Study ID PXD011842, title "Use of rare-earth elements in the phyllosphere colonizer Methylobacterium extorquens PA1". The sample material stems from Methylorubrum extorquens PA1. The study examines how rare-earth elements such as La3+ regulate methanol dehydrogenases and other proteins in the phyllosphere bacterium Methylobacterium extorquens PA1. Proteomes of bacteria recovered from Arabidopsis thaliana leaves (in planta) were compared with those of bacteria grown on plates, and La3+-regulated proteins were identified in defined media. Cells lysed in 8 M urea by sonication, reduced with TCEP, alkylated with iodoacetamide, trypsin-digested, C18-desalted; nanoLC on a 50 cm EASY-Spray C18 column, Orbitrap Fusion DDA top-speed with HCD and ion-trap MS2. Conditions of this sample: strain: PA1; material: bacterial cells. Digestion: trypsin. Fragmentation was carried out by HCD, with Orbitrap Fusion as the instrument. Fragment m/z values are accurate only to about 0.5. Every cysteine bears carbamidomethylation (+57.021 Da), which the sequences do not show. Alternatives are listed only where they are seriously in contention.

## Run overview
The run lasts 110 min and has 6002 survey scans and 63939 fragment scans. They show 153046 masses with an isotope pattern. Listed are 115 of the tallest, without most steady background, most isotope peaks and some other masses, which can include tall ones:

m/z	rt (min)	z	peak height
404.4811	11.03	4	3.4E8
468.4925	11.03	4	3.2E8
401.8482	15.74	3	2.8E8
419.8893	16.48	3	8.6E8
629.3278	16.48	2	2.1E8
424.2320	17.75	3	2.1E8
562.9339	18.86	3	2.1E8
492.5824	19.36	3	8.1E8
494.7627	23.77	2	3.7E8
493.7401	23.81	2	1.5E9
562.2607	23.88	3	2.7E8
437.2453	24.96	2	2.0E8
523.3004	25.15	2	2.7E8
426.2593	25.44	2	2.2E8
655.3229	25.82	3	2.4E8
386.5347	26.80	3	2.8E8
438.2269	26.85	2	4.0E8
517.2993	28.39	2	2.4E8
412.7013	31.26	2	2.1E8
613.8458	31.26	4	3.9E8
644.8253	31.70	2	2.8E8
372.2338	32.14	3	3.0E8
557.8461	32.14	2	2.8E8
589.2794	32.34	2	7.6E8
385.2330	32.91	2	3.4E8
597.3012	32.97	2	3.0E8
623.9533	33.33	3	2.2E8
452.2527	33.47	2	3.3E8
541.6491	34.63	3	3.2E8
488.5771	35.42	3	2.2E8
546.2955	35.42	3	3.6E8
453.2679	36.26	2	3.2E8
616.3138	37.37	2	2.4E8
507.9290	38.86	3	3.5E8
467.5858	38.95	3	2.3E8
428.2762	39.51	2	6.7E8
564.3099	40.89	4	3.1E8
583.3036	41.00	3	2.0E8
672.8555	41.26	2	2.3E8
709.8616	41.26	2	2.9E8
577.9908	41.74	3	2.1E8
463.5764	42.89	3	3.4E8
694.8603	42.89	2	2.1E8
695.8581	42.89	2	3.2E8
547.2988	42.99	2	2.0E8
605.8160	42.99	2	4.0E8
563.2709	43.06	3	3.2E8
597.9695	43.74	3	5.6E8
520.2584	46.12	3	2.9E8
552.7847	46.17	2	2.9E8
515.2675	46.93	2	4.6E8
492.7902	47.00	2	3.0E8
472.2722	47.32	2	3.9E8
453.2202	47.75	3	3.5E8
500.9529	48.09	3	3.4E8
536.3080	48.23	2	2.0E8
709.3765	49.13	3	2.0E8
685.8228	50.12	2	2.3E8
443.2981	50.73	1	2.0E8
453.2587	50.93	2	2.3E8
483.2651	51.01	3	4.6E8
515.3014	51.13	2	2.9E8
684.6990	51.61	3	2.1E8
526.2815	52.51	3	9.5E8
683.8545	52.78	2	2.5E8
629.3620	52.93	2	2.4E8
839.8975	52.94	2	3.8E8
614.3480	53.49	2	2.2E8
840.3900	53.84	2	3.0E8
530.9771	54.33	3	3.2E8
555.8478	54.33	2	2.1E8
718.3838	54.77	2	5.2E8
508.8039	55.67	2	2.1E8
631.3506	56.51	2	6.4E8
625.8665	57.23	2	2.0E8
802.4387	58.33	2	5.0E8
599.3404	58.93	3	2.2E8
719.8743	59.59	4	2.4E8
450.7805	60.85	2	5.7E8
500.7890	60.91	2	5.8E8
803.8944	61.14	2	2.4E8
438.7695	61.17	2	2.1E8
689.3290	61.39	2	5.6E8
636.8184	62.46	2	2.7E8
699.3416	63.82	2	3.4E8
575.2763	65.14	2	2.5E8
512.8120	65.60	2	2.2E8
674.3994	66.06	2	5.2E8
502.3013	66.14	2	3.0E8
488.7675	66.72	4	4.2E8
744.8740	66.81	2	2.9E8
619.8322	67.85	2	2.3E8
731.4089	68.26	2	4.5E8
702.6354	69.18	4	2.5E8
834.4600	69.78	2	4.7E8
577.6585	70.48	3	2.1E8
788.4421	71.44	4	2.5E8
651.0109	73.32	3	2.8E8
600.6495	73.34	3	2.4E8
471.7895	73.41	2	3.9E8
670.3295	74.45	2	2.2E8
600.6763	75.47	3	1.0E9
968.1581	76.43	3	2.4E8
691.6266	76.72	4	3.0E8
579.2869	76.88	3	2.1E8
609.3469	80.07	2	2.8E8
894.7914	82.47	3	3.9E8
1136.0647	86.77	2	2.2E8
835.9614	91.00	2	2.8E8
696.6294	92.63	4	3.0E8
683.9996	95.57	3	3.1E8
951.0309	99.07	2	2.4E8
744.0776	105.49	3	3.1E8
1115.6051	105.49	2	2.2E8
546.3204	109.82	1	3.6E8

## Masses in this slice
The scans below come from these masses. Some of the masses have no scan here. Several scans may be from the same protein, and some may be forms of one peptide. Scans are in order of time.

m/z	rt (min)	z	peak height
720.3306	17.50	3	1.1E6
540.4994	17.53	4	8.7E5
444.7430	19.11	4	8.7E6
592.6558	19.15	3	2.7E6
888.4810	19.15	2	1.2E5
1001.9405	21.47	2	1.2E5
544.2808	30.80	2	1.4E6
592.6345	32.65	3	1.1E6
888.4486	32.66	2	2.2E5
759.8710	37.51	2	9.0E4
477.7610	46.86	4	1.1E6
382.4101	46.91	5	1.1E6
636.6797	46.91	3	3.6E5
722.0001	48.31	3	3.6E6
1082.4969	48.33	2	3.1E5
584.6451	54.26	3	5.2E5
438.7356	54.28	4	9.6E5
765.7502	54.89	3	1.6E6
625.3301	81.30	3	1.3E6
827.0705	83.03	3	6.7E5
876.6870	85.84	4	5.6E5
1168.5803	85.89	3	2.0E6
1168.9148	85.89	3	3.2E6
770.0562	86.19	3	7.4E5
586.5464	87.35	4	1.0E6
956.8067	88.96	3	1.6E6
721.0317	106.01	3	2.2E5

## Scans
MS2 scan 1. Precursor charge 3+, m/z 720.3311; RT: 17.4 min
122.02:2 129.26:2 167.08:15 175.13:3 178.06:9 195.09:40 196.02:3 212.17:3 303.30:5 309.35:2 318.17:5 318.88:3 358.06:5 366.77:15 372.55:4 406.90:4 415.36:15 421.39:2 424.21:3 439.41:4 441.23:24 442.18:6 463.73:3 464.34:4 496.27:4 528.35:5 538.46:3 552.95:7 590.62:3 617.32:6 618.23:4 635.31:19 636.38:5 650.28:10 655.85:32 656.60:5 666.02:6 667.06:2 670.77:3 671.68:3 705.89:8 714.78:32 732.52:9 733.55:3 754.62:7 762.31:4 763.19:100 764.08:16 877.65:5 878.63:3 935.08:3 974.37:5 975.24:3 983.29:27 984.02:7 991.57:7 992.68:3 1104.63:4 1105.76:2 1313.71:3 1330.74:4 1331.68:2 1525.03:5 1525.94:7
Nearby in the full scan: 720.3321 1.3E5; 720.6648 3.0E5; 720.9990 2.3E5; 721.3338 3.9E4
Likeliest peptide: GHPNNDPPPELNDENSEKR, probability 99%
Source protein: MxaD family protein (BK022_17690, A0A1S1P326, Methylorubrum extorquens)
Annotation:
| m/z | ion |
|---|---|
| 175.13 | y1 |
| 303.30 | y2 |
| 762.31 | y6 |
| 439.41 | y7^2 |
| 991.57 | y8 |
| 496.27 | y8^2 |
| 1104.63 | y9 |
| 552.95 | y9^2 |
| 1330.74 | y11 |
| 666.02 | y11^2 |
| 763.19 | y13^2 |
| 983.29 | y17^2 |
| 655.85 | y17^3 |
| 195.09 | b2 |
| 635.31 | b6 |
| 318.17 | b6^2 |
| 732.52 | b7 |
| 366.77 | b7^2 |
| 463.73 | b9^2 |
| 528.35 | b10^2 |
| 1313.71 | y11-NH3 |
| 178.06 | b2-NH3 |
| 167.08 | a2 |
| 415.36 | b8^2 or y3-NH3 |
| 636.38 | b6 iso1 |
| 733.55 | b7 iso1 |
| 992.68 | y8 iso1 |
| 1105.76 | y9 iso1 |
| 1331.68 | y11 iso1 |

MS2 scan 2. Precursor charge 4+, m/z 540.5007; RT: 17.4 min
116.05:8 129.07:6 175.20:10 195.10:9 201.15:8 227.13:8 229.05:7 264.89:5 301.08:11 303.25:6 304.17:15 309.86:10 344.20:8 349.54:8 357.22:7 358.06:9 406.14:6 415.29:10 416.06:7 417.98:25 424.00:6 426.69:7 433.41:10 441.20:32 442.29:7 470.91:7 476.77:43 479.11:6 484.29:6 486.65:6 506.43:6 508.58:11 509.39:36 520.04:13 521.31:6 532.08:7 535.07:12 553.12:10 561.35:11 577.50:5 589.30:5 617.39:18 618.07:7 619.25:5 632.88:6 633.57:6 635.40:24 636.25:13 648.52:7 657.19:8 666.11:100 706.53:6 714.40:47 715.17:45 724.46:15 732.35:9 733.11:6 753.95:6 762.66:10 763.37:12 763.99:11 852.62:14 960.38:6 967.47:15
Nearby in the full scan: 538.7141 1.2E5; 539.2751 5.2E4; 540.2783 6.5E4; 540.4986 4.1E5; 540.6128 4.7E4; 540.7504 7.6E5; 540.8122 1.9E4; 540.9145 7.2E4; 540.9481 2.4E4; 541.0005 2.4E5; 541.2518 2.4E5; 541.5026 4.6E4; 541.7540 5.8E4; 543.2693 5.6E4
The same neutral mass as scan 1, at another charge and at about the same time. The peaks in common include that scan's b2, b6, b7, y1, y2, y6, y9^2 and y11^2.
Likeliest peptide: GHPNNDPPPELNDENSEKR, probability 99%
Source protein: MxaD family protein (BK022_17690, A0A1S1P326, Methylorubrum extorquens)
Annotation:
| m/z | ion |
|---|---|
| 175.20 | y1 |
| 303.25 | y2 |
| 762.66 | y6 |
| 553.12 | y9^2 |
| 666.11 | y11^2 |
| 476.77 | y12^3 |
| 509.39 | y13^3 |
| 195.10 | b2 |
| 635.40 | b6 |
| 732.35 | b7 |
| 763.99 | b14^2 |
| 415.29 | b8^2 or y3-NH3 |
| 617.39 | y10^2 or b6-H2O |
| 714.40 | y12^2 or b7-H2O |
| 636.25 | b6 iso1 |

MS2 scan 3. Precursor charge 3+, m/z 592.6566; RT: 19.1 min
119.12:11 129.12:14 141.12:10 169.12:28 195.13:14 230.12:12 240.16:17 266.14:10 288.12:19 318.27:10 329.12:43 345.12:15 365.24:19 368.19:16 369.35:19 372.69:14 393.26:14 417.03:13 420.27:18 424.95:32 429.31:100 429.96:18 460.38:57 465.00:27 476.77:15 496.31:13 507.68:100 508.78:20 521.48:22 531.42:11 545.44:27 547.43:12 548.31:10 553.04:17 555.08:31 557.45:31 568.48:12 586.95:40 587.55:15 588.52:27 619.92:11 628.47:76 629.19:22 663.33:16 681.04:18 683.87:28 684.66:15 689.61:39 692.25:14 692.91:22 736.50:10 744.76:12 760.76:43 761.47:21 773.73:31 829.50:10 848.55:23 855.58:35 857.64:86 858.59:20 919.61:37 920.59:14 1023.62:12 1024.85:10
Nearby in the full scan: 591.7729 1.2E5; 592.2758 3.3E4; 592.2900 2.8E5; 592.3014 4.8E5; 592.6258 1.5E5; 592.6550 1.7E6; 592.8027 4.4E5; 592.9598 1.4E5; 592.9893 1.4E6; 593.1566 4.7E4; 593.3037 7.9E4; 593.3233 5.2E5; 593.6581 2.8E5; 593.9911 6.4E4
Likeliest peptide: AAIHQAAGQAPATKGDRL, probability 99%
Source protein: Oxidoreductase, 2Fe-2S subunit (TK0001_0782, A0A2N9AJ47, Methylorubrum extorquens)
Annotation:
| m/z | ion |
|---|---|
| 460.38 | y4 |
| 588.52 | y5 |
| 689.61 | y6 |
| 857.64 | y8 |
| 429.31 | y8^2 |
| 465.00 | y9^2 |
| 557.45 | y11^2 |
| 628.47 | y13^2 |
| 521.48 | b5 |
| 848.55 | b9 |
| 424.95 | b9^2 |
| 919.61 | b10 |
| 760.76 | y7 or y15^2 |
| 586.95 | parent-H2O^3 |
| 858.59 | y8 iso1 |
| 920.59 | b10 iso1 |

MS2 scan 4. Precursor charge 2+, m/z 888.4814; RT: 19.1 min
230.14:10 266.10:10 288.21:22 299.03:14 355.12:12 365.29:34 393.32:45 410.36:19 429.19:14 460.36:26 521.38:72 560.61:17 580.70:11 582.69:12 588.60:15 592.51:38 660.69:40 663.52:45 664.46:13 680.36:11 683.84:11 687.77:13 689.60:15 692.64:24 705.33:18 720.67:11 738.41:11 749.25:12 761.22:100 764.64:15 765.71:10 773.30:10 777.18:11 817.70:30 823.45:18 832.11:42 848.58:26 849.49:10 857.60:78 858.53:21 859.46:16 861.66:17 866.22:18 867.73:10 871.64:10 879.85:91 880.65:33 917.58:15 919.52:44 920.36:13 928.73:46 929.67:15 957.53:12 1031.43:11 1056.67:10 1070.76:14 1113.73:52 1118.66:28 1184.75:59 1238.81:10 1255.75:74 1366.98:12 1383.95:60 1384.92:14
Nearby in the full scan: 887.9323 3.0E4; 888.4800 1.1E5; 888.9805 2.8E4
Same neutral mass as scan 3, in a different charge state and at about the same time. The peaks in common include scan 3's b5, b9, b10, y4, y5, y6 and y8.
Likeliest peptide: AAIHQAAGQAPATKGDRL, probability 99%
Source protein: Oxidoreductase, 2Fe-2S subunit (TK0001_0782, A0A2N9AJ47, Methylorubrum extorquens)
Annotation:
| m/z | ion |
|---|---|
| 288.21 | y2 |
| 460.36 | y4 |
| 588.60 | y5 |
| 689.60 | y6 |
| 857.60 | y8 |
| 928.73 | y9 |
| 1056.67 | y10 |
| 1113.73 | y11 |
| 1184.75 | y12 |
| 1255.75 | y13 |
| 1383.95 | y14 |
| 692.64 | y14^2 |
| 761.22 | y15^2 |
| 817.70 | y16^2 |
| 393.32 | b4 |
| 521.38 | b5 |
| 592.51 | b6 |
| 663.52 | b7 |
| 848.58 | b9 |
| 919.52 | b10 |
| 1238.81 | y13-NH3 |
| 365.29 | a4 |
| 879.85 | parent-H2O^2 |
| 664.46 | b7 iso1 |
| 849.49 | b9 iso1 |
| 858.53 | y8 iso1 |
| 920.36 | b10 iso1 |
| 929.67 | y9 iso1 |
| 1384.92 | y14 iso1 |

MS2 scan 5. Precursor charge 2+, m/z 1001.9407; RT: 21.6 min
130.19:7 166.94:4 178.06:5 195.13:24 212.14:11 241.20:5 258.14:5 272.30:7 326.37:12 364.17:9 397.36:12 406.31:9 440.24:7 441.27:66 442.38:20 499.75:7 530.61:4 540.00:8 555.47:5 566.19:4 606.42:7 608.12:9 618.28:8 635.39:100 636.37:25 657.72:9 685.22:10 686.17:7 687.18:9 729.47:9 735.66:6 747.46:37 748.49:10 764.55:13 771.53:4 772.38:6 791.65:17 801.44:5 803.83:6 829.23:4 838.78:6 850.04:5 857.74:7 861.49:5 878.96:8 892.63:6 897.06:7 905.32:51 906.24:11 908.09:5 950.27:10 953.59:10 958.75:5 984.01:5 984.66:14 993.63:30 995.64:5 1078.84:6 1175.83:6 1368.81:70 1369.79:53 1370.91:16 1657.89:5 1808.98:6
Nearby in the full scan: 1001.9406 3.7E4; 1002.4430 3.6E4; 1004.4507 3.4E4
Against scan 1, this peptide measures about 156.10 Da lighter. The peaks in common include that scan's b2 and b6. Shifted by that mass, divided by the ion's charge: that scan's y6 to 606.42 (y5 here), y13^2 to 685.22 (y12^2 here), y17^2 to 905.32 (y16^2 here).
Likeliest peptide: GHPNNDPPPELNDENSEK, probability 90%
Source protein: MxaD family protein (BK022_17690, A0A1S1P326, Methylorubrum extorquens)
Annotation:
| m/z | ion |
|---|---|
| 606.42 | y5 |
| 1368.81 | y12 |
| 685.22 | y12^2 |
| 1808.98 | y16 |
| 905.32 | y16^2 |
| 195.13 | b2 |
| 406.31 | b4 |
| 635.39 | b6 |
| 829.23 | b8 |
| 130.19 | y1-NH3 |
| 258.14 | y2-H2O |
| 618.28 | b6-NH3 |
| 801.44 | a8 |
| 636.37 | b6 iso1 |
| 1369.79 | y12 iso1 |

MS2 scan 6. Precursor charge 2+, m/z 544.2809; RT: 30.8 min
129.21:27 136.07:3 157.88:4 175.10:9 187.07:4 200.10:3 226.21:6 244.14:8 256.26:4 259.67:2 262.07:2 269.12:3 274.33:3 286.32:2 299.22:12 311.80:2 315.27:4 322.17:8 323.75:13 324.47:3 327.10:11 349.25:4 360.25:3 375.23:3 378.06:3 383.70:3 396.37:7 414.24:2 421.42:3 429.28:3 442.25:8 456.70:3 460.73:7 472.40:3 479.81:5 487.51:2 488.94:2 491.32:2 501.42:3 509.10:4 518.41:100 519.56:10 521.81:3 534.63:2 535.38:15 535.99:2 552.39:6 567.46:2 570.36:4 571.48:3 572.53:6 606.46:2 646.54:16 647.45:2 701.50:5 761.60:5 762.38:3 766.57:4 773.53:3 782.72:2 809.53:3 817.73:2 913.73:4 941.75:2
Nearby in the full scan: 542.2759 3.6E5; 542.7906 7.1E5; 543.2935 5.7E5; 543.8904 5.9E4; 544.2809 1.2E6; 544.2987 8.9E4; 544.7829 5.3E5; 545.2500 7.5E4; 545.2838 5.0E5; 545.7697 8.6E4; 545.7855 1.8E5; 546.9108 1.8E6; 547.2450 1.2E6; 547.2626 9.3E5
Likeliest peptide: (-17.03)-QGSADKPVFR, probability 99%
Source protein: MxaD family protein (BK022_17690, A0A1S1P326, Methylorubrum extorquens)
Annotation:
| m/z | ion |
|---|---|
| 175.10 | y1 |
| 322.17 | y2 |
| 421.42 | y3 |
| 518.41 | y4 |
| 646.54 | y5 |
| 323.75 | y5^2 |
| 761.60 | y6 |
| 256.26 | b3 |
| 327.10 | b4 |
| 442.25 | b5 |
| 570.36 | b6 |
| 766.57 | b8 |
| 501.42 | y4-NH3 |
| 552.39 | b6-H2O |
| 299.22 | a4 |
| 535.38 | parent-H2O^2 |
| 519.56 | y4 iso1 |
| 647.45 | y5 iso1 |

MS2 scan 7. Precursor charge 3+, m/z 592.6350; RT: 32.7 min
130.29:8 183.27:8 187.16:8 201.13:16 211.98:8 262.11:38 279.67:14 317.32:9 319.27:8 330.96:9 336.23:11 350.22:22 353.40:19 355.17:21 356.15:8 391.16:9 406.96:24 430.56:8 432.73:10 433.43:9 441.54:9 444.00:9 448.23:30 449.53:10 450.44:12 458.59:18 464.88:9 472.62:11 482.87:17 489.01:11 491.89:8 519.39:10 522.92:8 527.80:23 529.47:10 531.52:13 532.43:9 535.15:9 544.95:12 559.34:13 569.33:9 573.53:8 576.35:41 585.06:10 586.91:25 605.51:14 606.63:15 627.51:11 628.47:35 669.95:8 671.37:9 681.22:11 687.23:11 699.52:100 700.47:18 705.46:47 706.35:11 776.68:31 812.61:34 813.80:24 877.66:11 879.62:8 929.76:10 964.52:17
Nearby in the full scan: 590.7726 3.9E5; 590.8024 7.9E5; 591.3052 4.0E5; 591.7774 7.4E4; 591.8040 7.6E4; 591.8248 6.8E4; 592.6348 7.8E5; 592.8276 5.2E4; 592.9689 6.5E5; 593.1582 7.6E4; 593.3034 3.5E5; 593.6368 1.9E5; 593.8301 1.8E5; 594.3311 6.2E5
Likeliest peptide: TRAEVAALSTAEQGESR, probability 99%
Source protein: Chemotaxis protein CheZ (TK0001_5322, A0A2N9AX83, Methylorubrum extorquens)
Annotation:
| m/z | ion |
|---|---|
| 262.11 | y2 |
| 391.16 | y3 |
| 448.23 | y4 |
| 576.35 | y5 |
| 705.46 | y6 |
| 353.40 | y6^2 |
| 776.68 | y7 |
| 877.66 | y8 |
| 964.52 | y9 |
| 482.87 | y9^2 |
| 628.47 | b6 |
| 699.52 | b7 |
| 812.61 | b8 |
| 406.96 | b8^2 |
| 450.44 | b9^2 |
| 187.16 | y3-H2O^2 |
| 441.54 | b9-H2O^2 |
| 529.47 | a5 |
| 559.34 | y5-NH3 or y16^3 |
| 586.91 | parent-H2O^3 |
| 700.47 | b7 iso1 |
| 706.35 | y6 iso1 |

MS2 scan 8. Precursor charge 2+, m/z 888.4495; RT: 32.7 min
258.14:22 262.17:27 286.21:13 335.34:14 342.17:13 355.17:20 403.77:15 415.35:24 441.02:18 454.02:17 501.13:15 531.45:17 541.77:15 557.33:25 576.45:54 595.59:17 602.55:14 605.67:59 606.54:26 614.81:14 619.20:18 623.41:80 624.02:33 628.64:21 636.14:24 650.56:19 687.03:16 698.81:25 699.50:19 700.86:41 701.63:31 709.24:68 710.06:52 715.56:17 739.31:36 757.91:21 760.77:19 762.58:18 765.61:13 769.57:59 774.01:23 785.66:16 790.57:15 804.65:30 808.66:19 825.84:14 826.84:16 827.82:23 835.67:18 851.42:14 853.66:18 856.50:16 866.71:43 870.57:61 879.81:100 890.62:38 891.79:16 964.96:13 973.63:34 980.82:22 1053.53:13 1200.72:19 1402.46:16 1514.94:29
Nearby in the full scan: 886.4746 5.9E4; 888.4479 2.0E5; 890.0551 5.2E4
Same neutral mass as scan 7, in a different charge state and at about the same time. Shared peaks include that scan's b6, b7, y2 and y5.
Likeliest peptide: TRAEVAALSTAEQGESR, probability 90%
Source protein: Chemotaxis protein CheZ (TK0001_5322, A0A2N9AX83, Methylorubrum extorquens)
Annotation:
| m/z | ion |
|---|---|
| 262.17 | y2 |
| 576.45 | y5 |
| 258.14 | b2 |
| 557.33 | b5 |
| 628.64 | b6 |
| 699.50 | b7 |
| 1200.72 | b12 |
| 1514.94 | b15 |
| 1053.53 | b11-H2O |
| 879.81 | parent-H2O^2 |

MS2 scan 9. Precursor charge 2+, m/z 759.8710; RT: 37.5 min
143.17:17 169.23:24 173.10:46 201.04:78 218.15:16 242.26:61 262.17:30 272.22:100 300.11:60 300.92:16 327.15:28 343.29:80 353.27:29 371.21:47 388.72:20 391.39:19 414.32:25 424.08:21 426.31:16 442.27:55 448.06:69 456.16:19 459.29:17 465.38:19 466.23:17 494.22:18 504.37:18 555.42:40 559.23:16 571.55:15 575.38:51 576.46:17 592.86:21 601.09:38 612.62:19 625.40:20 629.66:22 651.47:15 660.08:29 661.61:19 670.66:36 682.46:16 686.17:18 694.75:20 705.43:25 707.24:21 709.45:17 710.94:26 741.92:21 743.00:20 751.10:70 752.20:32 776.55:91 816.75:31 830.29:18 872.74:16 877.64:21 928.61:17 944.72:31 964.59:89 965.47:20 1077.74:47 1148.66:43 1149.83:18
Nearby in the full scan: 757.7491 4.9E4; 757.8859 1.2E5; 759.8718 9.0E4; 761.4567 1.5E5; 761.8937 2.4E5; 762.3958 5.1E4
Relative to scan 7, this peptide measures about 257.16 Da lighter. The peaks in common include scan 7's y2, y3, y4, y6, y7, y8 and y9. Shifted by that mass: that scan's b6 to 371.21 (b4 here), b7 to 442.27 (b5 here), b8 to 555.42 (b6 here).
Likeliest peptide: AEVAALSTAEQGESR, probability 99%
Source protein: Chemotaxis protein CheZ (TK0001_5322, A0A2N9AX83, Methylorubrum extorquens)
Annotation:
| m/z | ion |
|---|---|
| 262.17 | y2 |
| 391.39 | y3 |
| 448.06 | y4 |
| 705.43 | y6 |
| 776.55 | y7 |
| 388.72 | y7^2 |
| 877.64 | y8 |
| 964.59 | y9 |
| 1077.74 | y10 |
| 1148.66 | y11 |
| 660.08 | y13^2 |
| 201.04 | b2 |
| 300.11 | b3 |
| 371.21 | b4 |
| 442.27 | b5 |
| 555.42 | b6 |
| 559.23 | y5-NH3 |
| 353.27 | b4-H2O |
| 173.10 | a2 |
| 272.22 | a3 |
| 414.32 | a5 |
| 751.10 | parent-H2O^2 |
| 965.47 | y9 iso1 |
| 1149.83 | y11 iso1 |

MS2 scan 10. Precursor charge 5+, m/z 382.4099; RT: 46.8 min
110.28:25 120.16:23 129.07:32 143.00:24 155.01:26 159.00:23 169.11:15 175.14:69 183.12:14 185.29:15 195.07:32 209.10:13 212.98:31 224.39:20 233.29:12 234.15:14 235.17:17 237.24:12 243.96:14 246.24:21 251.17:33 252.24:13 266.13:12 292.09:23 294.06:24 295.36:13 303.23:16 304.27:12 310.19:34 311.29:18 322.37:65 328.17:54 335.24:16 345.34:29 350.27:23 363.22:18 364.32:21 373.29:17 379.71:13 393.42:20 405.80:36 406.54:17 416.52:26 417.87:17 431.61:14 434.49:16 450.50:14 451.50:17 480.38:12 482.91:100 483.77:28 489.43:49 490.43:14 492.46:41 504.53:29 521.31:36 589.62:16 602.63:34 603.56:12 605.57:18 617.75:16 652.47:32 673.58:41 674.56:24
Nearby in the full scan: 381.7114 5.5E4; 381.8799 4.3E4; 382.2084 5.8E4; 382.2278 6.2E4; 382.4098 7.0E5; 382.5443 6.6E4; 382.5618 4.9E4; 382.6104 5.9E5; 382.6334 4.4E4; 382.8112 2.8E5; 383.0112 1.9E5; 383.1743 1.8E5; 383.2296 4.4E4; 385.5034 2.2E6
Likeliest peptide: VLHPGLPDDPGHAIWKR, probability 99%
Source protein: Cystathionine beta-lyase (metC, A0A2N9AKC2, Methylorubrum extorquens)
Annotation:
| m/z | ion |
|---|---|
| 175.14 | y1 |
| 303.23 | y2 |
| 489.43 | y3 |
| 602.63 | y4 |
| 673.58 | y5 |
| 482.91 | y8^2 |
| 350.27 | b3 |
| 224.39 | b4^2 |
| 504.53 | b5 |
| 521.31 | b10^2 |
| 185.29 | a2 |
| 322.37 | a3 |
| 110.28 | immonium H |
| 490.43 | y3 iso1 |
| 603.56 | y4 iso1 |
| 674.56 | y5 iso1 |

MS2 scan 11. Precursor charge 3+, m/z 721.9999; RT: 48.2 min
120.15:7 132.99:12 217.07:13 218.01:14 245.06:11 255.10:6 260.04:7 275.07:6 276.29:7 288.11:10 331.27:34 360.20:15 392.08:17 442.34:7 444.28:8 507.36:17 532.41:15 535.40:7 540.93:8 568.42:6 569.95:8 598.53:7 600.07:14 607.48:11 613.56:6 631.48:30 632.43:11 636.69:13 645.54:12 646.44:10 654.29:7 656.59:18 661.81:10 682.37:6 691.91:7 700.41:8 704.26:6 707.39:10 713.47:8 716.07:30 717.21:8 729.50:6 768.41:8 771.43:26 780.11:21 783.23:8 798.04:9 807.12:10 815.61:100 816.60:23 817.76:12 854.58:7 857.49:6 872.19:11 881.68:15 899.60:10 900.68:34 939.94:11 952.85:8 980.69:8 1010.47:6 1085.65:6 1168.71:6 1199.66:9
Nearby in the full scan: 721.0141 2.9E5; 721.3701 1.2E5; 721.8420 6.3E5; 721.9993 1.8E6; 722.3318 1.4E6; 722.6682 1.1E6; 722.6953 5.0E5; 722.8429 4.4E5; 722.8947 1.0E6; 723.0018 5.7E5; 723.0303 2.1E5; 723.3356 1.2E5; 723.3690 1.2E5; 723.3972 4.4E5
Likeliest peptide: FGCGIAQCGACTVHLGGTAAR, probability 99%
Source protein: Oxidoreductase, 2Fe-2S subunit (TK0001_0782, A0A2N9AJ47, Methylorubrum extorquens)
Annotation:
| m/z | ion |
|---|---|
| 532.41 | y6 |
| 645.54 | y7 |
| 392.08 | y8^2 |
| 881.68 | y9 |
| 607.48 | y12^2 |
| 716.07 | y14^2 |
| 780.11 | y15^2 |
| 815.61 | y16^2 |
| 872.19 | y17^2 |
| 900.68 | y18^2 |
| 980.69 | y19^2 |
| 654.29 | y19^3 |
| 535.40 | b5 |
| 691.91 | b13^2 |
| 598.53 | y12-H2O^2 |
| 507.36 | a5 |

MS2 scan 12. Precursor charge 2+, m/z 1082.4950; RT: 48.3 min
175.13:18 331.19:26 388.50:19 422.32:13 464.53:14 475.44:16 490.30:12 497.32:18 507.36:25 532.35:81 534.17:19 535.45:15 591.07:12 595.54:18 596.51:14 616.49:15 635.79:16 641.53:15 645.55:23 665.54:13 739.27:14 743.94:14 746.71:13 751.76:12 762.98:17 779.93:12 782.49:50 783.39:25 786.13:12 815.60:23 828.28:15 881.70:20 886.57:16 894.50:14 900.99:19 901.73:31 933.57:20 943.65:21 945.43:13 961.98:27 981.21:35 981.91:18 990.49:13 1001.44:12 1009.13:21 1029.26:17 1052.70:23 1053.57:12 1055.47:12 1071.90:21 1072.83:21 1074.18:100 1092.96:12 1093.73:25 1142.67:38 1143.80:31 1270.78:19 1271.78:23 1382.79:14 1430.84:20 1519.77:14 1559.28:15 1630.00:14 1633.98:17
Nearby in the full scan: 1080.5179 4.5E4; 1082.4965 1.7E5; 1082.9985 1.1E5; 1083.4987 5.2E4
Same neutral mass as scan 11, at another charge and at about the same time. The peaks in common include scan 11's b5, y6, y7, y9, y15^2 and y16^2.
Likeliest peptide: FGCGIAQCGACTVHLGGTAAR, probability 99%
Source protein: Oxidoreductase, 2Fe-2S subunit (TK0001_0782, A0A2N9AJ47, Methylorubrum extorquens)
Annotation:
| m/z | ion |
|---|---|
| 175.13 | y1 |
| 475.44 | y5 |
| 532.35 | y6 |
| 645.55 | y7 |
| 782.49 | y8 |
| 881.70 | y9 |
| 1142.67 | y11 |
| 1270.78 | y13 |
| 1430.84 | y14 |
| 779.93 | y15^2 |
| 1630.00 | y16 |
| 815.60 | y16^2 |
| 1009.13 | y20^2 |
| 422.32 | b4 |
| 535.45 | b5 |
| 894.50 | b8 |
| 1382.79 | b13 |
| 1519.77 | b14 |
| 933.57 | b9-H2O |
| 507.36 | a5 |
| 783.39 | y8 iso1 |
| 1143.80 | y11 iso1 |

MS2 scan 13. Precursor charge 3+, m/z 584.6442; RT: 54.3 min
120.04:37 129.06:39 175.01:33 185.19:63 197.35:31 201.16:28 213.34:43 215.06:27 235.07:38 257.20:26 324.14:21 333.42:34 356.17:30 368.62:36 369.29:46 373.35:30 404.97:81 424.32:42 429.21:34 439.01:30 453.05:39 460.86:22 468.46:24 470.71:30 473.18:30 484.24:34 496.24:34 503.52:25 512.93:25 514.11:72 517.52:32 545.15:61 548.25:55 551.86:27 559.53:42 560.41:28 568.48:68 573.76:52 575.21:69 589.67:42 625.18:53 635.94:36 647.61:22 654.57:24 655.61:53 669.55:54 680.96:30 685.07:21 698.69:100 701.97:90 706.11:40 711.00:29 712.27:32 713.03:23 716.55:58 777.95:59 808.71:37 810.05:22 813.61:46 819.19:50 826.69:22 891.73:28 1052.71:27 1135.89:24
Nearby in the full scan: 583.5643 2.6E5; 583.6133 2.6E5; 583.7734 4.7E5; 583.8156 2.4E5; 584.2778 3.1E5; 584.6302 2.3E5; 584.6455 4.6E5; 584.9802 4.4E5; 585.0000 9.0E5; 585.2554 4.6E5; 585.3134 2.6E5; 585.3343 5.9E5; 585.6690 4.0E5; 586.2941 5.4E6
Likeliest peptide: VLHPGLPDDPGHAIWK, probability 98%
Source protein: Cystathionine beta-lyase (metC, A0A2N9AKC2, Methylorubrum extorquens)
Annotation:
| m/z | ion |
|---|---|
| 333.42 | y2 |
| 517.52 | y4 |
| 654.57 | y5 |
| 568.48 | y10^2 |
| 625.18 | y11^2 |
| 701.97 | y13^2 |
| 468.46 | y13^3 |
| 514.11 | y14^3 |
| 826.69 | y15^2 |
| 551.86 | y15^3 |
| 213.34 | b2 |
| 473.18 | b9^2 |
| 129.06 | y1-H2O |
| 373.35 | y10-H2O^3 |
| 185.19 | a2 |

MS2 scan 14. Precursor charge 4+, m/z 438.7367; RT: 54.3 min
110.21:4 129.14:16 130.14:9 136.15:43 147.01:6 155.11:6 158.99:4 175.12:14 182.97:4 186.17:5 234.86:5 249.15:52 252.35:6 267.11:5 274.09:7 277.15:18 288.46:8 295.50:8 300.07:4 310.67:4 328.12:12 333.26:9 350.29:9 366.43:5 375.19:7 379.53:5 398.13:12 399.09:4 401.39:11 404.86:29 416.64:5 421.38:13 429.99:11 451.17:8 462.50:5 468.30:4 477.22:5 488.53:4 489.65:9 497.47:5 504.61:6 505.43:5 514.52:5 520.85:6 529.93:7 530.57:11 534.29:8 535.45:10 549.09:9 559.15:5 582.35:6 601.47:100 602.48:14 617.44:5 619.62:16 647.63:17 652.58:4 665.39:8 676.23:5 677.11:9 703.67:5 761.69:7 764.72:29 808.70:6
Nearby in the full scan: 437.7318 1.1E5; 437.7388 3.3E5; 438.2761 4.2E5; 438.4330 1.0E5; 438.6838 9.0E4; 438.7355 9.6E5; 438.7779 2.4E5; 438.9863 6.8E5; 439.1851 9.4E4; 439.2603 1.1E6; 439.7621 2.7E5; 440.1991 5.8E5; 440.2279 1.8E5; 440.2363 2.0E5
Compared with scan 10, the neutral mass is about 156.10 Da lighter. The peaks in common include that scan's b3. Shifted by that mass, divided by the ion's charge: scan 10's y2 to 147.01 (y1 here), y3 to 333.26 (y2 here), y8^2 to 404.86 (y7^2 here).
Likeliest peptide: VLHPGLPDDPGHAIWK, probability 98%
Source protein: Cystathionine beta-lyase (metC, A0A2N9AKC2, Methylorubrum extorquens)
Annotation:
| m/z | ion |
|---|---|
| 147.01 | y1 |
| 333.26 | y2 |
| 404.86 | y7^2 |
| 350.29 | b3 |
| 617.44 | b6 |
| 129.14 | y1-H2O |
| 110.21 | immonium H |
| 158.99 | immonium W |

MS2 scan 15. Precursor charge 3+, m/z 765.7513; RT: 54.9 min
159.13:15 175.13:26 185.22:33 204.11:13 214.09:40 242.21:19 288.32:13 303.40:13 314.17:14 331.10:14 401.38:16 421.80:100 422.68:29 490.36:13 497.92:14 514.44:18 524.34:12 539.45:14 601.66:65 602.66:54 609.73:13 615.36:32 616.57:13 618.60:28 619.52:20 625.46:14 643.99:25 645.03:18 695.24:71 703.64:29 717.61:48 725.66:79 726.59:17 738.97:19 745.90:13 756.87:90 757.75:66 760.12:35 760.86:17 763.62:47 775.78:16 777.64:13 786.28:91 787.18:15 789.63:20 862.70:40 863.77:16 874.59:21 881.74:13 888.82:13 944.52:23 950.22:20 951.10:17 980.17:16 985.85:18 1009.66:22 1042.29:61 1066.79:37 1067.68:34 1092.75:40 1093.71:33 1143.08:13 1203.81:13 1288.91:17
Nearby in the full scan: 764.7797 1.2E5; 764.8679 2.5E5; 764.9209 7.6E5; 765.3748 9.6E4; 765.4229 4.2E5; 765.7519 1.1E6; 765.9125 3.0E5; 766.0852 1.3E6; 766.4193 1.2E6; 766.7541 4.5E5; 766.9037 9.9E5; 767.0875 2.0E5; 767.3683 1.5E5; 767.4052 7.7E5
Likeliest peptide: LVLAGRDPAAQHGFVNTPIYR, probability 99%
Source protein: Cystathionine beta-lyase (metC, A0A2N9AKC2, Methylorubrum extorquens)
Annotation:
| m/z | ion |
|---|---|
| 763.62 | y6 |
| 862.70 | y7 |
| 1009.66 | y8 |
| 1066.79 | y9 |
| 1203.81 | y10 |
| 786.28 | y14^2 |
| 950.22 | y17^2 |
| 985.85 | y18^2 |
| 1042.29 | y19^2 |
| 695.24 | y19^3 |
| 725.66 | b7 |
| 1092.75 | b11 |
| 643.99 | b13^2 |
| 717.61 | b14^2 |
| 874.59 | b17^2 |
| 185.22 | a2 |
| 760.12 | parent-H2O^3 |
| 726.59 | b7 iso1 |
| 863.77 | y7 iso1 |
| 1093.71 | b11 iso1 |

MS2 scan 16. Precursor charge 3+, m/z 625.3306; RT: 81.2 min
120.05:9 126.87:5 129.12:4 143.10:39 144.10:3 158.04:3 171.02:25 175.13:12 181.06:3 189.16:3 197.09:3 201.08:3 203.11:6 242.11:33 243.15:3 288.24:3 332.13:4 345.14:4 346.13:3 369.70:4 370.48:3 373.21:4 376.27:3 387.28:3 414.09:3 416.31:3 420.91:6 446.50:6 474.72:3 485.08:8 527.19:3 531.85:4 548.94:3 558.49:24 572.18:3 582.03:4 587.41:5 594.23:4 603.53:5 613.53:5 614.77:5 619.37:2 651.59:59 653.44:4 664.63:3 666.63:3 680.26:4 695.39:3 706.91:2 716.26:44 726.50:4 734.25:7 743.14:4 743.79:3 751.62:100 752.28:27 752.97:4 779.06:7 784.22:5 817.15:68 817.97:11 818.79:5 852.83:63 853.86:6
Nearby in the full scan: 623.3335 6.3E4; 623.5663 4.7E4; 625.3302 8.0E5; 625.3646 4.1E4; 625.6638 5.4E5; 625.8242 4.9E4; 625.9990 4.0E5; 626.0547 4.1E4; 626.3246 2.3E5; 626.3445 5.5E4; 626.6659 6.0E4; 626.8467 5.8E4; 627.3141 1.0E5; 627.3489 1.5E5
Likeliest peptide: GLAMAEWFQARPEVLR, probability 99%
Source protein: Cystathionine beta-lyase (metC, A0A2N9AKC2, Methylorubrum extorquens)
Annotation:
| m/z | ion |
|---|---|
| 175.13 | y1 |
| 288.24 | y2 |
| 387.28 | y3 |
| 558.49 | y9^2 |
| 651.59 | y10^2 |
| 716.26 | y11^2 |
| 751.62 | y12^2 |
| 817.15 | y13^2 |
| 852.83 | y14^2 |
| 171.02 | b2 |
| 242.11 | b3 |
| 373.21 | b4 |
| 752.28 | y6-NH3 |
| 143.10 | a2 |
| 120.05 | immonium F |

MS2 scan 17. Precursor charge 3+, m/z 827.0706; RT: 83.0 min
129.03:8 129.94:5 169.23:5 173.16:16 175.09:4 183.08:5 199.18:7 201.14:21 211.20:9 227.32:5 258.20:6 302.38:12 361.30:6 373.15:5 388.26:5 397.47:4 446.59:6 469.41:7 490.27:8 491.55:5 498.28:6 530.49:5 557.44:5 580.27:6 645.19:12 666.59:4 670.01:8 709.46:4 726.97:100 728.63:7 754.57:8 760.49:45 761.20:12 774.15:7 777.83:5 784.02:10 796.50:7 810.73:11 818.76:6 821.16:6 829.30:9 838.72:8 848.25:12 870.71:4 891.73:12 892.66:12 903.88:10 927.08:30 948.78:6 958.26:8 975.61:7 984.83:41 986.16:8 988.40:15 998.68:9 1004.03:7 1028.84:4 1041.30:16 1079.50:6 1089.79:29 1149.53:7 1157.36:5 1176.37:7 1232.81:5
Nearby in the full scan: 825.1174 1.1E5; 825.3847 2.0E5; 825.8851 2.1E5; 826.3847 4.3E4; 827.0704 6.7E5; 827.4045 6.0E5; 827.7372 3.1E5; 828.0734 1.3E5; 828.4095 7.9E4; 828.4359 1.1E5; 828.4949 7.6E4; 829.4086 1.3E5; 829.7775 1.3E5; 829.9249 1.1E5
Likeliest peptide: SLTPLDASQYDAIEDAVRETER, probability 99%
Source protein: Chemotaxis protein CheZ (TK0001_5322, A0A2N9AX83, Methylorubrum extorquens)
Annotation:
| m/z | ion |
|---|---|
| 175.09 | y1 |
| 645.19 | y11^2 |
| 784.02 | y13^2 |
| 848.25 | y14^2 |
| 891.73 | y15^2 |
| 927.08 | y16^2 |
| 984.83 | y17^2 |
| 1041.30 | y18^2 |
| 1089.79 | y19^2 |
| 726.97 | y19^3 |
| 760.49 | y20^3 |
| 201.14 | b2 |
| 302.38 | b3 |
| 810.73 | b15^2 |
| 388.26 | y3-NH3 |
| 183.08 | b2-H2O |
| 173.16 | a2 |

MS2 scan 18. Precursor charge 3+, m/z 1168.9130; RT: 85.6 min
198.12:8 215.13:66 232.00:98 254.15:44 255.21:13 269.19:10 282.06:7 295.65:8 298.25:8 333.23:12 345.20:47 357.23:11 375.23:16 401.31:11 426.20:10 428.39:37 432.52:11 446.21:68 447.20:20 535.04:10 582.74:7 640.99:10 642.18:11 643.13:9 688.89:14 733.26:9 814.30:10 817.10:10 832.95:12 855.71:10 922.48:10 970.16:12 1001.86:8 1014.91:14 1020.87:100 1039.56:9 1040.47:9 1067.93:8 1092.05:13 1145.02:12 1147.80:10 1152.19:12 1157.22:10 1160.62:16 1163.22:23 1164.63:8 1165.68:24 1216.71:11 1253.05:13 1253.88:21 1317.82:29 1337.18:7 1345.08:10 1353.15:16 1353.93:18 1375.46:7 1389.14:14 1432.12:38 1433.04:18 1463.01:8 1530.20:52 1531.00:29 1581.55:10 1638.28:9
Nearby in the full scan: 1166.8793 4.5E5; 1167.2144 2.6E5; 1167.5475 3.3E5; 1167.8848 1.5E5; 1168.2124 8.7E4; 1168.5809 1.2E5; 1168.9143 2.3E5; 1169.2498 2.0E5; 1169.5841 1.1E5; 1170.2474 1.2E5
Likeliest peptide: ACITPVSAAEGQEITTIEGLSPDGN(+0.98)HPVQVAWR, probability 80% or ACITPVSAAEGQEITTIEGLSPDGNHPVQ(+0.98)VAWR, probability 5%
The peaks do not settle the modification site.
Source protein: Oxidoreductase, 2Fe-2S subunit (TK0001_0782, A0A2N9AJ47, Methylorubrum extorquens)
Annotation under the best match:
| m/z | ion |
|---|---|
| 855.71 | y7 |
| 428.39 | y7^2 |
| 1164.63 | y10 |
| 688.89 | y12^2 |
| 1160.62 | y21^2 |
| 1253.05 | y23^2 |
| 1317.82 | y24^2 |
| 1353.15 | y25^2 |
| 1389.14 | y26^2 |
| 1432.12 | y27^2 |
| 1530.20 | y29^2 |
| 1020.87 | y29^3 |
| 1092.05 | y31^3 |
| 232.00 | b2 |
| 345.20 | b3 |
| 446.21 | b4 |
| 642.18 | b6 |
| 1039.56 | y19^2 or b11-H2O |
| 1163.22 | parent-H2O^3 |
| 447.20 | b4 iso1 |

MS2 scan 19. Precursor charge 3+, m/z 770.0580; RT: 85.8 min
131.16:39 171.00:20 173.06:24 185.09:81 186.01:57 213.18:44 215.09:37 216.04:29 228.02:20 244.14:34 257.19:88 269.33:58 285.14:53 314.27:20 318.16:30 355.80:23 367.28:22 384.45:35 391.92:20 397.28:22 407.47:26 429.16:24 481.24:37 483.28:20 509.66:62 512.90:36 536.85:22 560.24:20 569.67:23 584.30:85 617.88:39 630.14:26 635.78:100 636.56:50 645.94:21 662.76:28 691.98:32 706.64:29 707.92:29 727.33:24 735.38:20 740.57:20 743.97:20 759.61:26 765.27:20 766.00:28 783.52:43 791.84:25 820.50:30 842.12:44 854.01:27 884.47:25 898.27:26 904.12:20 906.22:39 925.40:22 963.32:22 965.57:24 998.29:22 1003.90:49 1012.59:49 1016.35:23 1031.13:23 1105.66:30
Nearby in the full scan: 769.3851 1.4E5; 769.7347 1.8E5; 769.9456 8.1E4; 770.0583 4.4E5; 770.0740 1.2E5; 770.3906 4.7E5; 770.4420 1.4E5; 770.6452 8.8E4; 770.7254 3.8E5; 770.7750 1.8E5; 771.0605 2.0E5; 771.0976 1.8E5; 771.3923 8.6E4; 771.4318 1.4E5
Likeliest peptide: GGAVVMDNTWATPLLFPPHER, probability 99%
Source protein: Cystathionine beta-lyase (metC, A0A2N9AKC2, Methylorubrum extorquens)
Annotation:
| m/z | ion |
|---|---|
| 318.16 | y5^2 |
| 391.92 | y6^2 |
| 1105.66 | y9 |
| 963.32 | y16^2 |
| 1012.59 | y17^2 |
| 285.14 | b4 |
| 384.45 | b5 |
| 727.33 | b8-NH3 |

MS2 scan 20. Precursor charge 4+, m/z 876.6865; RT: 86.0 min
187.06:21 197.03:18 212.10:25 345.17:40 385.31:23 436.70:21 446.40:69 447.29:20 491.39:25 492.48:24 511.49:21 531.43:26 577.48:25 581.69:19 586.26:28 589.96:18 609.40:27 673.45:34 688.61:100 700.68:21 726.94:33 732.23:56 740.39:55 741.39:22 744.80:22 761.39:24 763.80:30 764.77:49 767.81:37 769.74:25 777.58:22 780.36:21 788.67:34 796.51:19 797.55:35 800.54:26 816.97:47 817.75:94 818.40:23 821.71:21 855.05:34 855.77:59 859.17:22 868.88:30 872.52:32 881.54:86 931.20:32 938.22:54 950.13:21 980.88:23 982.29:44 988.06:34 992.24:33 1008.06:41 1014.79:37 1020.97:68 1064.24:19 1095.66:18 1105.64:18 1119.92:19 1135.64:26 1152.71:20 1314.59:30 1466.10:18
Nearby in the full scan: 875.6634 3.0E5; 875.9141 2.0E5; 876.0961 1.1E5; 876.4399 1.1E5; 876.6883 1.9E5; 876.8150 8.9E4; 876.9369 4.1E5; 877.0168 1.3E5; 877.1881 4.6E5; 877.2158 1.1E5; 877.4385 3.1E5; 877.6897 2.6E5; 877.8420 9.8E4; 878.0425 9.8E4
Likeliest peptide: ACITPVSAAEGQEITTIEGLSPDGNHPVQVAWR, probability 90%
Source protein: Oxidoreductase, 2Fe-2S subunit (TK0001_0782, A0A2N9AJ47, Methylorubrum extorquens)
Annotation:
| m/z | ion |
|---|---|
| 531.43 | y4 |
| 855.77 | y7 |
| 688.61 | y12^2 |
| 788.67 | y14^2 |
| 881.54 | y16^2 |
| 938.22 | y17^2 |
| 1095.66 | y20^2 |
| 988.06 | y28^3 |
| 345.17 | b3 |
| 446.40 | b4 |
| 800.54 | b8 |
| 1314.59 | b13 |
| 740.39 | y6-H2O |
| 447.29 | b4 iso1 |
| 741.39 | y6-H2O iso1 |

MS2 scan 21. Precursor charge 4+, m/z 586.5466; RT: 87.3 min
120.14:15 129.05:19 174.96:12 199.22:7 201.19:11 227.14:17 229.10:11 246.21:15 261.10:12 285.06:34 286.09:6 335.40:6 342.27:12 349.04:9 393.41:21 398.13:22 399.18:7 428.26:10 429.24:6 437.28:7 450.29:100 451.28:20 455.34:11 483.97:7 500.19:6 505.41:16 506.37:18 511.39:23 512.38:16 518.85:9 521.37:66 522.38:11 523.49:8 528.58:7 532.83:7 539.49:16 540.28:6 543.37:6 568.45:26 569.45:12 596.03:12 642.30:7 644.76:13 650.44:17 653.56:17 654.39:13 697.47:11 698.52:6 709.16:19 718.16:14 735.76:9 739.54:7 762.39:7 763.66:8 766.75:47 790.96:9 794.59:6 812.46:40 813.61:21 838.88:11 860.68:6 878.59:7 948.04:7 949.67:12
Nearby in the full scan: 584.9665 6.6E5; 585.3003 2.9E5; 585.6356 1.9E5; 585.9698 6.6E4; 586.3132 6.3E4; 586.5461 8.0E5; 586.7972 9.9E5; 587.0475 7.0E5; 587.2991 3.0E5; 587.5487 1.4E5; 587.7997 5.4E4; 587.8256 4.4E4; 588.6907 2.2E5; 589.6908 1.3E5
Likeliest peptide: FHIGLEDPEDLKADLEAGFAR, probability 99%
Source protein: Cystathionine beta-lyase (metC, A0A2N9AKC2, Methylorubrum extorquens)
Annotation:
| m/z | ion |
|---|---|
| 246.21 | y2 |
| 393.41 | y3 |
| 450.29 | y4 |
| 521.37 | y5 |
| 650.44 | y6 |
| 763.66 | y7 |
| 878.59 | y8 |
| 949.67 | y9 |
| 539.49 | y10^2 |
| 596.03 | y11^2 |
| 653.56 | y12^2 |
| 718.16 | y13^2 |
| 766.75 | y14^2 |
| 398.13 | b3 |
| 455.34 | b4 |
| 568.45 | b5 |
| 697.47 | b6 |
| 812.46 | b7 |
| 790.96 | b14^2 |
| 229.10 | y2-NH3 |
| 437.28 | b4-H2O |
| 794.59 | b7-H2O |
| 285.06 | b2 or b5^2 |
| 120.14 | immonium F |
| 399.18 | b3 iso1 |
| 451.28 | y4 iso1 |
| 522.38 | y5 iso1 |
| 569.45 | b5 iso1 |
| 698.52 | b6 iso1 |
| 813.61 | b7 iso1 |

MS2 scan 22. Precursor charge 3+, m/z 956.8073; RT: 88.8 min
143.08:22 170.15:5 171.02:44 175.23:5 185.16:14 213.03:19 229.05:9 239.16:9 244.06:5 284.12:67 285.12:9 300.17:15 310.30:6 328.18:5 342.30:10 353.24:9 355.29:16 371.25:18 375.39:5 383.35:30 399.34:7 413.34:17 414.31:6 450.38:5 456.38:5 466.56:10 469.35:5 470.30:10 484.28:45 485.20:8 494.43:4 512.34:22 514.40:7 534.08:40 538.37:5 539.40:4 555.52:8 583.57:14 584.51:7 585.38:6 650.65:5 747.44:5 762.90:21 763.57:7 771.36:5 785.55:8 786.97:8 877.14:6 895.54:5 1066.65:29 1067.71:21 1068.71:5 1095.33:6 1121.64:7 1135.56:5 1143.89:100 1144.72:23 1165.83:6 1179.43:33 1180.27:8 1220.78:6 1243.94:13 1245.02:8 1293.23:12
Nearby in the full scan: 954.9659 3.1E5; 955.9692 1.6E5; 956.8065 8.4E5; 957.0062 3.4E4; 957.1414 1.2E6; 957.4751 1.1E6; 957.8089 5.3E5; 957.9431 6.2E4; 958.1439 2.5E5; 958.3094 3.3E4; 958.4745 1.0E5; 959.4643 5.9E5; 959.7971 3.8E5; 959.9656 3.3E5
Likeliest peptide: AVLVEAPGSQTFEMQDVPAIAEAMHAR, probability 99%
Source protein: Cystathionine beta-lyase (metC, A0A2N9AKC2, Methylorubrum extorquens)
Annotation:
| m/z | ion |
|---|---|
| 175.23 | y1 |
| 514.40 | y4 |
| 785.55 | y7 |
| 1066.65 | y10 |
| 534.08 | y10^2 |
| 1165.83 | y11 |
| 470.30 | y13^3 |
| 1095.33 | y20^2 |
| 1143.89 | y21^2 |
| 762.90 | y21^3 |
| 1179.43 | y22^2 |
| 1293.23 | y24^2 |
| 171.02 | b2 |
| 284.12 | b3 |
| 512.34 | b5 |
| 229.05 | y2-NH3 |
| 494.43 | b5-H2O |
| 355.29 | a4 |
| 555.52 | a6 |
| 143.08 | a2 or b3^2 |
| 383.35 | y3 or b4 |
| 583.57 | y11^2 or b6 |
| 1243.94 | y23^2 or b24^2 |
| 1067.71 | y10 iso1 |

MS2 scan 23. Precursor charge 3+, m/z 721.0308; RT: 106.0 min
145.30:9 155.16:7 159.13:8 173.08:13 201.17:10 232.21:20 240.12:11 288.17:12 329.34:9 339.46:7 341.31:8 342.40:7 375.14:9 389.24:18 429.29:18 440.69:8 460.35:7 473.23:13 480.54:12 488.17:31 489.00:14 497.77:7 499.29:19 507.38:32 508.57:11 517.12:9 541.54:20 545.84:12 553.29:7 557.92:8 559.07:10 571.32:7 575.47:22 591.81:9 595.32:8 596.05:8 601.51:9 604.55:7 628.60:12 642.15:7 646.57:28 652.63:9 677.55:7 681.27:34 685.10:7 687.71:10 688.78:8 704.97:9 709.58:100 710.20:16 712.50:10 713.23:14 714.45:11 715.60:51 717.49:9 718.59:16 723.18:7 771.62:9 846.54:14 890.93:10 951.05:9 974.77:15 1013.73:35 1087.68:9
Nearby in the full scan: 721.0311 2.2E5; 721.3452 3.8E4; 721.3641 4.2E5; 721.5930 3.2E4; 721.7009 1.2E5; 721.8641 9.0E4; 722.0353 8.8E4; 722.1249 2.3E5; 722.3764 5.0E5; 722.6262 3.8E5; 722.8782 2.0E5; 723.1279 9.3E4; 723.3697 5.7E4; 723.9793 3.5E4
Likeliest peptide: ATSDILSAAEEVQEAAWTLR, probability 99%
Source protein: Chemotaxis protein CheZ (TK0001_5322, A0A2N9AX83, Methylorubrum extorquens)
Annotation:
| m/z | ion |
|---|---|
| 288.17 | y2 |
| 389.24 | y3 |
| 575.47 | y4 |
| 646.57 | y5 |
| 717.49 | y6 |
| 846.54 | y7 |
| 974.77 | y8 |
| 173.08 | b2 |
| 375.14 | b4 |
| 488.17 | b5 |
| 480.54 | b10^2 |
| 723.18 | b14^2 |
| 155.16 | b2-H2O |
| 232.21 | a3 |
| 460.35 | a5 |
| 159.13 | immonium W |
| 489.00 | b5 iso1 |

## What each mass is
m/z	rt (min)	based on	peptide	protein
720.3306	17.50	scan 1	GHPNNDPPPELNDENSEKR	MxaD family protein (A0A1S1P326)
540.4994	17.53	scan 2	GHPNNDPPPELNDENSEKR	MxaD family protein (A0A1S1P326)
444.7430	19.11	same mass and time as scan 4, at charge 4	AAIHQAAGQAPATKGDRL	Oxidoreductase, 2Fe-2S subunit (A0A2N9AJ47)
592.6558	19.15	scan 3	AAIHQAAGQAPATKGDRL	Oxidoreductase, 2Fe-2S subunit (A0A2N9AJ47)
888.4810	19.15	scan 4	AAIHQAAGQAPATKGDRL	Oxidoreductase, 2Fe-2S subunit (A0A2N9AJ47)
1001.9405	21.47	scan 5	GHPNNDPPPELNDENSEK	MxaD family protein (A0A1S1P326)
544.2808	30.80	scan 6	(-17.03)-QGSADKPVFR	MxaD family protein (A0A1S1P326)
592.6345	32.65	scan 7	TRAEVAALSTAEQGESR	Chemotaxis protein CheZ (A0A2N9AX83)
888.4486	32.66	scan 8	TRAEVAALSTAEQGESR	Chemotaxis protein CheZ (A0A2N9AX83)
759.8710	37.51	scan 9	AEVAALSTAEQGESR	Chemotaxis protein CheZ (A0A2N9AX83)
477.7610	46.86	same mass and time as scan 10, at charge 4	VLHPGLPDDPGHAIWKR	metC
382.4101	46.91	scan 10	VLHPGLPDDPGHAIWKR	metC
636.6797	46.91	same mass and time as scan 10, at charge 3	VLHPGLPDDPGHAIWKR	metC
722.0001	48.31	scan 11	FGCGIAQCGACTVHLGGTAAR	Oxidoreductase, 2Fe-2S subunit (A0A2N9AJ47)
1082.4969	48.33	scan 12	FGCGIAQCGACTVHLGGTAAR	Oxidoreductase, 2Fe-2S subunit (A0A2N9AJ47)
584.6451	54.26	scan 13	VLHPGLPDDPGHAIWK	metC
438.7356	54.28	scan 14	VLHPGLPDDPGHAIWK	metC
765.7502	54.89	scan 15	LVLAGRDPAAQHGFVNTPIYR	metC
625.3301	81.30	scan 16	GLAMAEWFQARPEVLR	metC
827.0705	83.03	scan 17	SLTPLDASQYDAIEDAVRETER	Chemotaxis protein CheZ (A0A2N9AX83)
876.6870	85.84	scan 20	ACITPVSAAEGQEITTIEGLSPDGNHPVQVAWR	Oxidoreductase, 2Fe-2S subunit (A0A2N9AJ47)
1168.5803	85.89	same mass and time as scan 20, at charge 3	ACITPVSAAEGQEITTIEGLSPDGNHPVQVAWR	Oxidoreductase, 2Fe-2S subunit (A0A2N9AJ47)
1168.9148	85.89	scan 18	ACITPVSAAEGQEITTIEGLSPDGN(+0.98)HPVQVAWR (site uncertain)	Oxidoreductase, 2Fe-2S subunit (A0A2N9AJ47)
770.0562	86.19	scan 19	GGAVVMDNTWATPLLFPPHER	metC
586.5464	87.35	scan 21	FHIGLEDPEDLKADLEAGFAR	metC
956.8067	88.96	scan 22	AVLVEAPGSQTFEMQDVPAIAEAMHAR	metC
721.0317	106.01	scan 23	ATSDILSAAEEVQEAAWTLR	Chemotaxis protein CheZ (A0A2N9AX83)

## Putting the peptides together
- Scans 1, 2, 5 and 6: 3 peptides of MxaD family protein (BK022_17690, A0A1S1P326, Methylorubrum extorquens). These scans cover residues 65-74 and 138-156 of its 177 residues.
- Scans 3, 4, 11, 12, 18 and 20: 3 peptides of Oxidoreductase, 2Fe-2S subunit (TK0001_0782, A0A2N9AJ47, Methylorubrum extorquens). These scans cover residues 39-92 and 144-161 of its 161 residues.
- Scans 7, 8, 9, 17 and 23: 4 peptides of Chemotaxis protein CheZ (TK0001_5322, A0A2N9AX83, Methylorubrum extorquens). These scans cover residues 7-28, 84-100 and 118-137 of its 400 residues.
- Scans 10, 13, 14, 15, 16, 19, 21 and 22: 7 peptides of Cystathionine beta-lyase (metC, A0A2N9AKC2, Methylorubrum extorquens). These scans cover residues 18-38, 153-200, 271-303 and 370-390 of its 395 residues.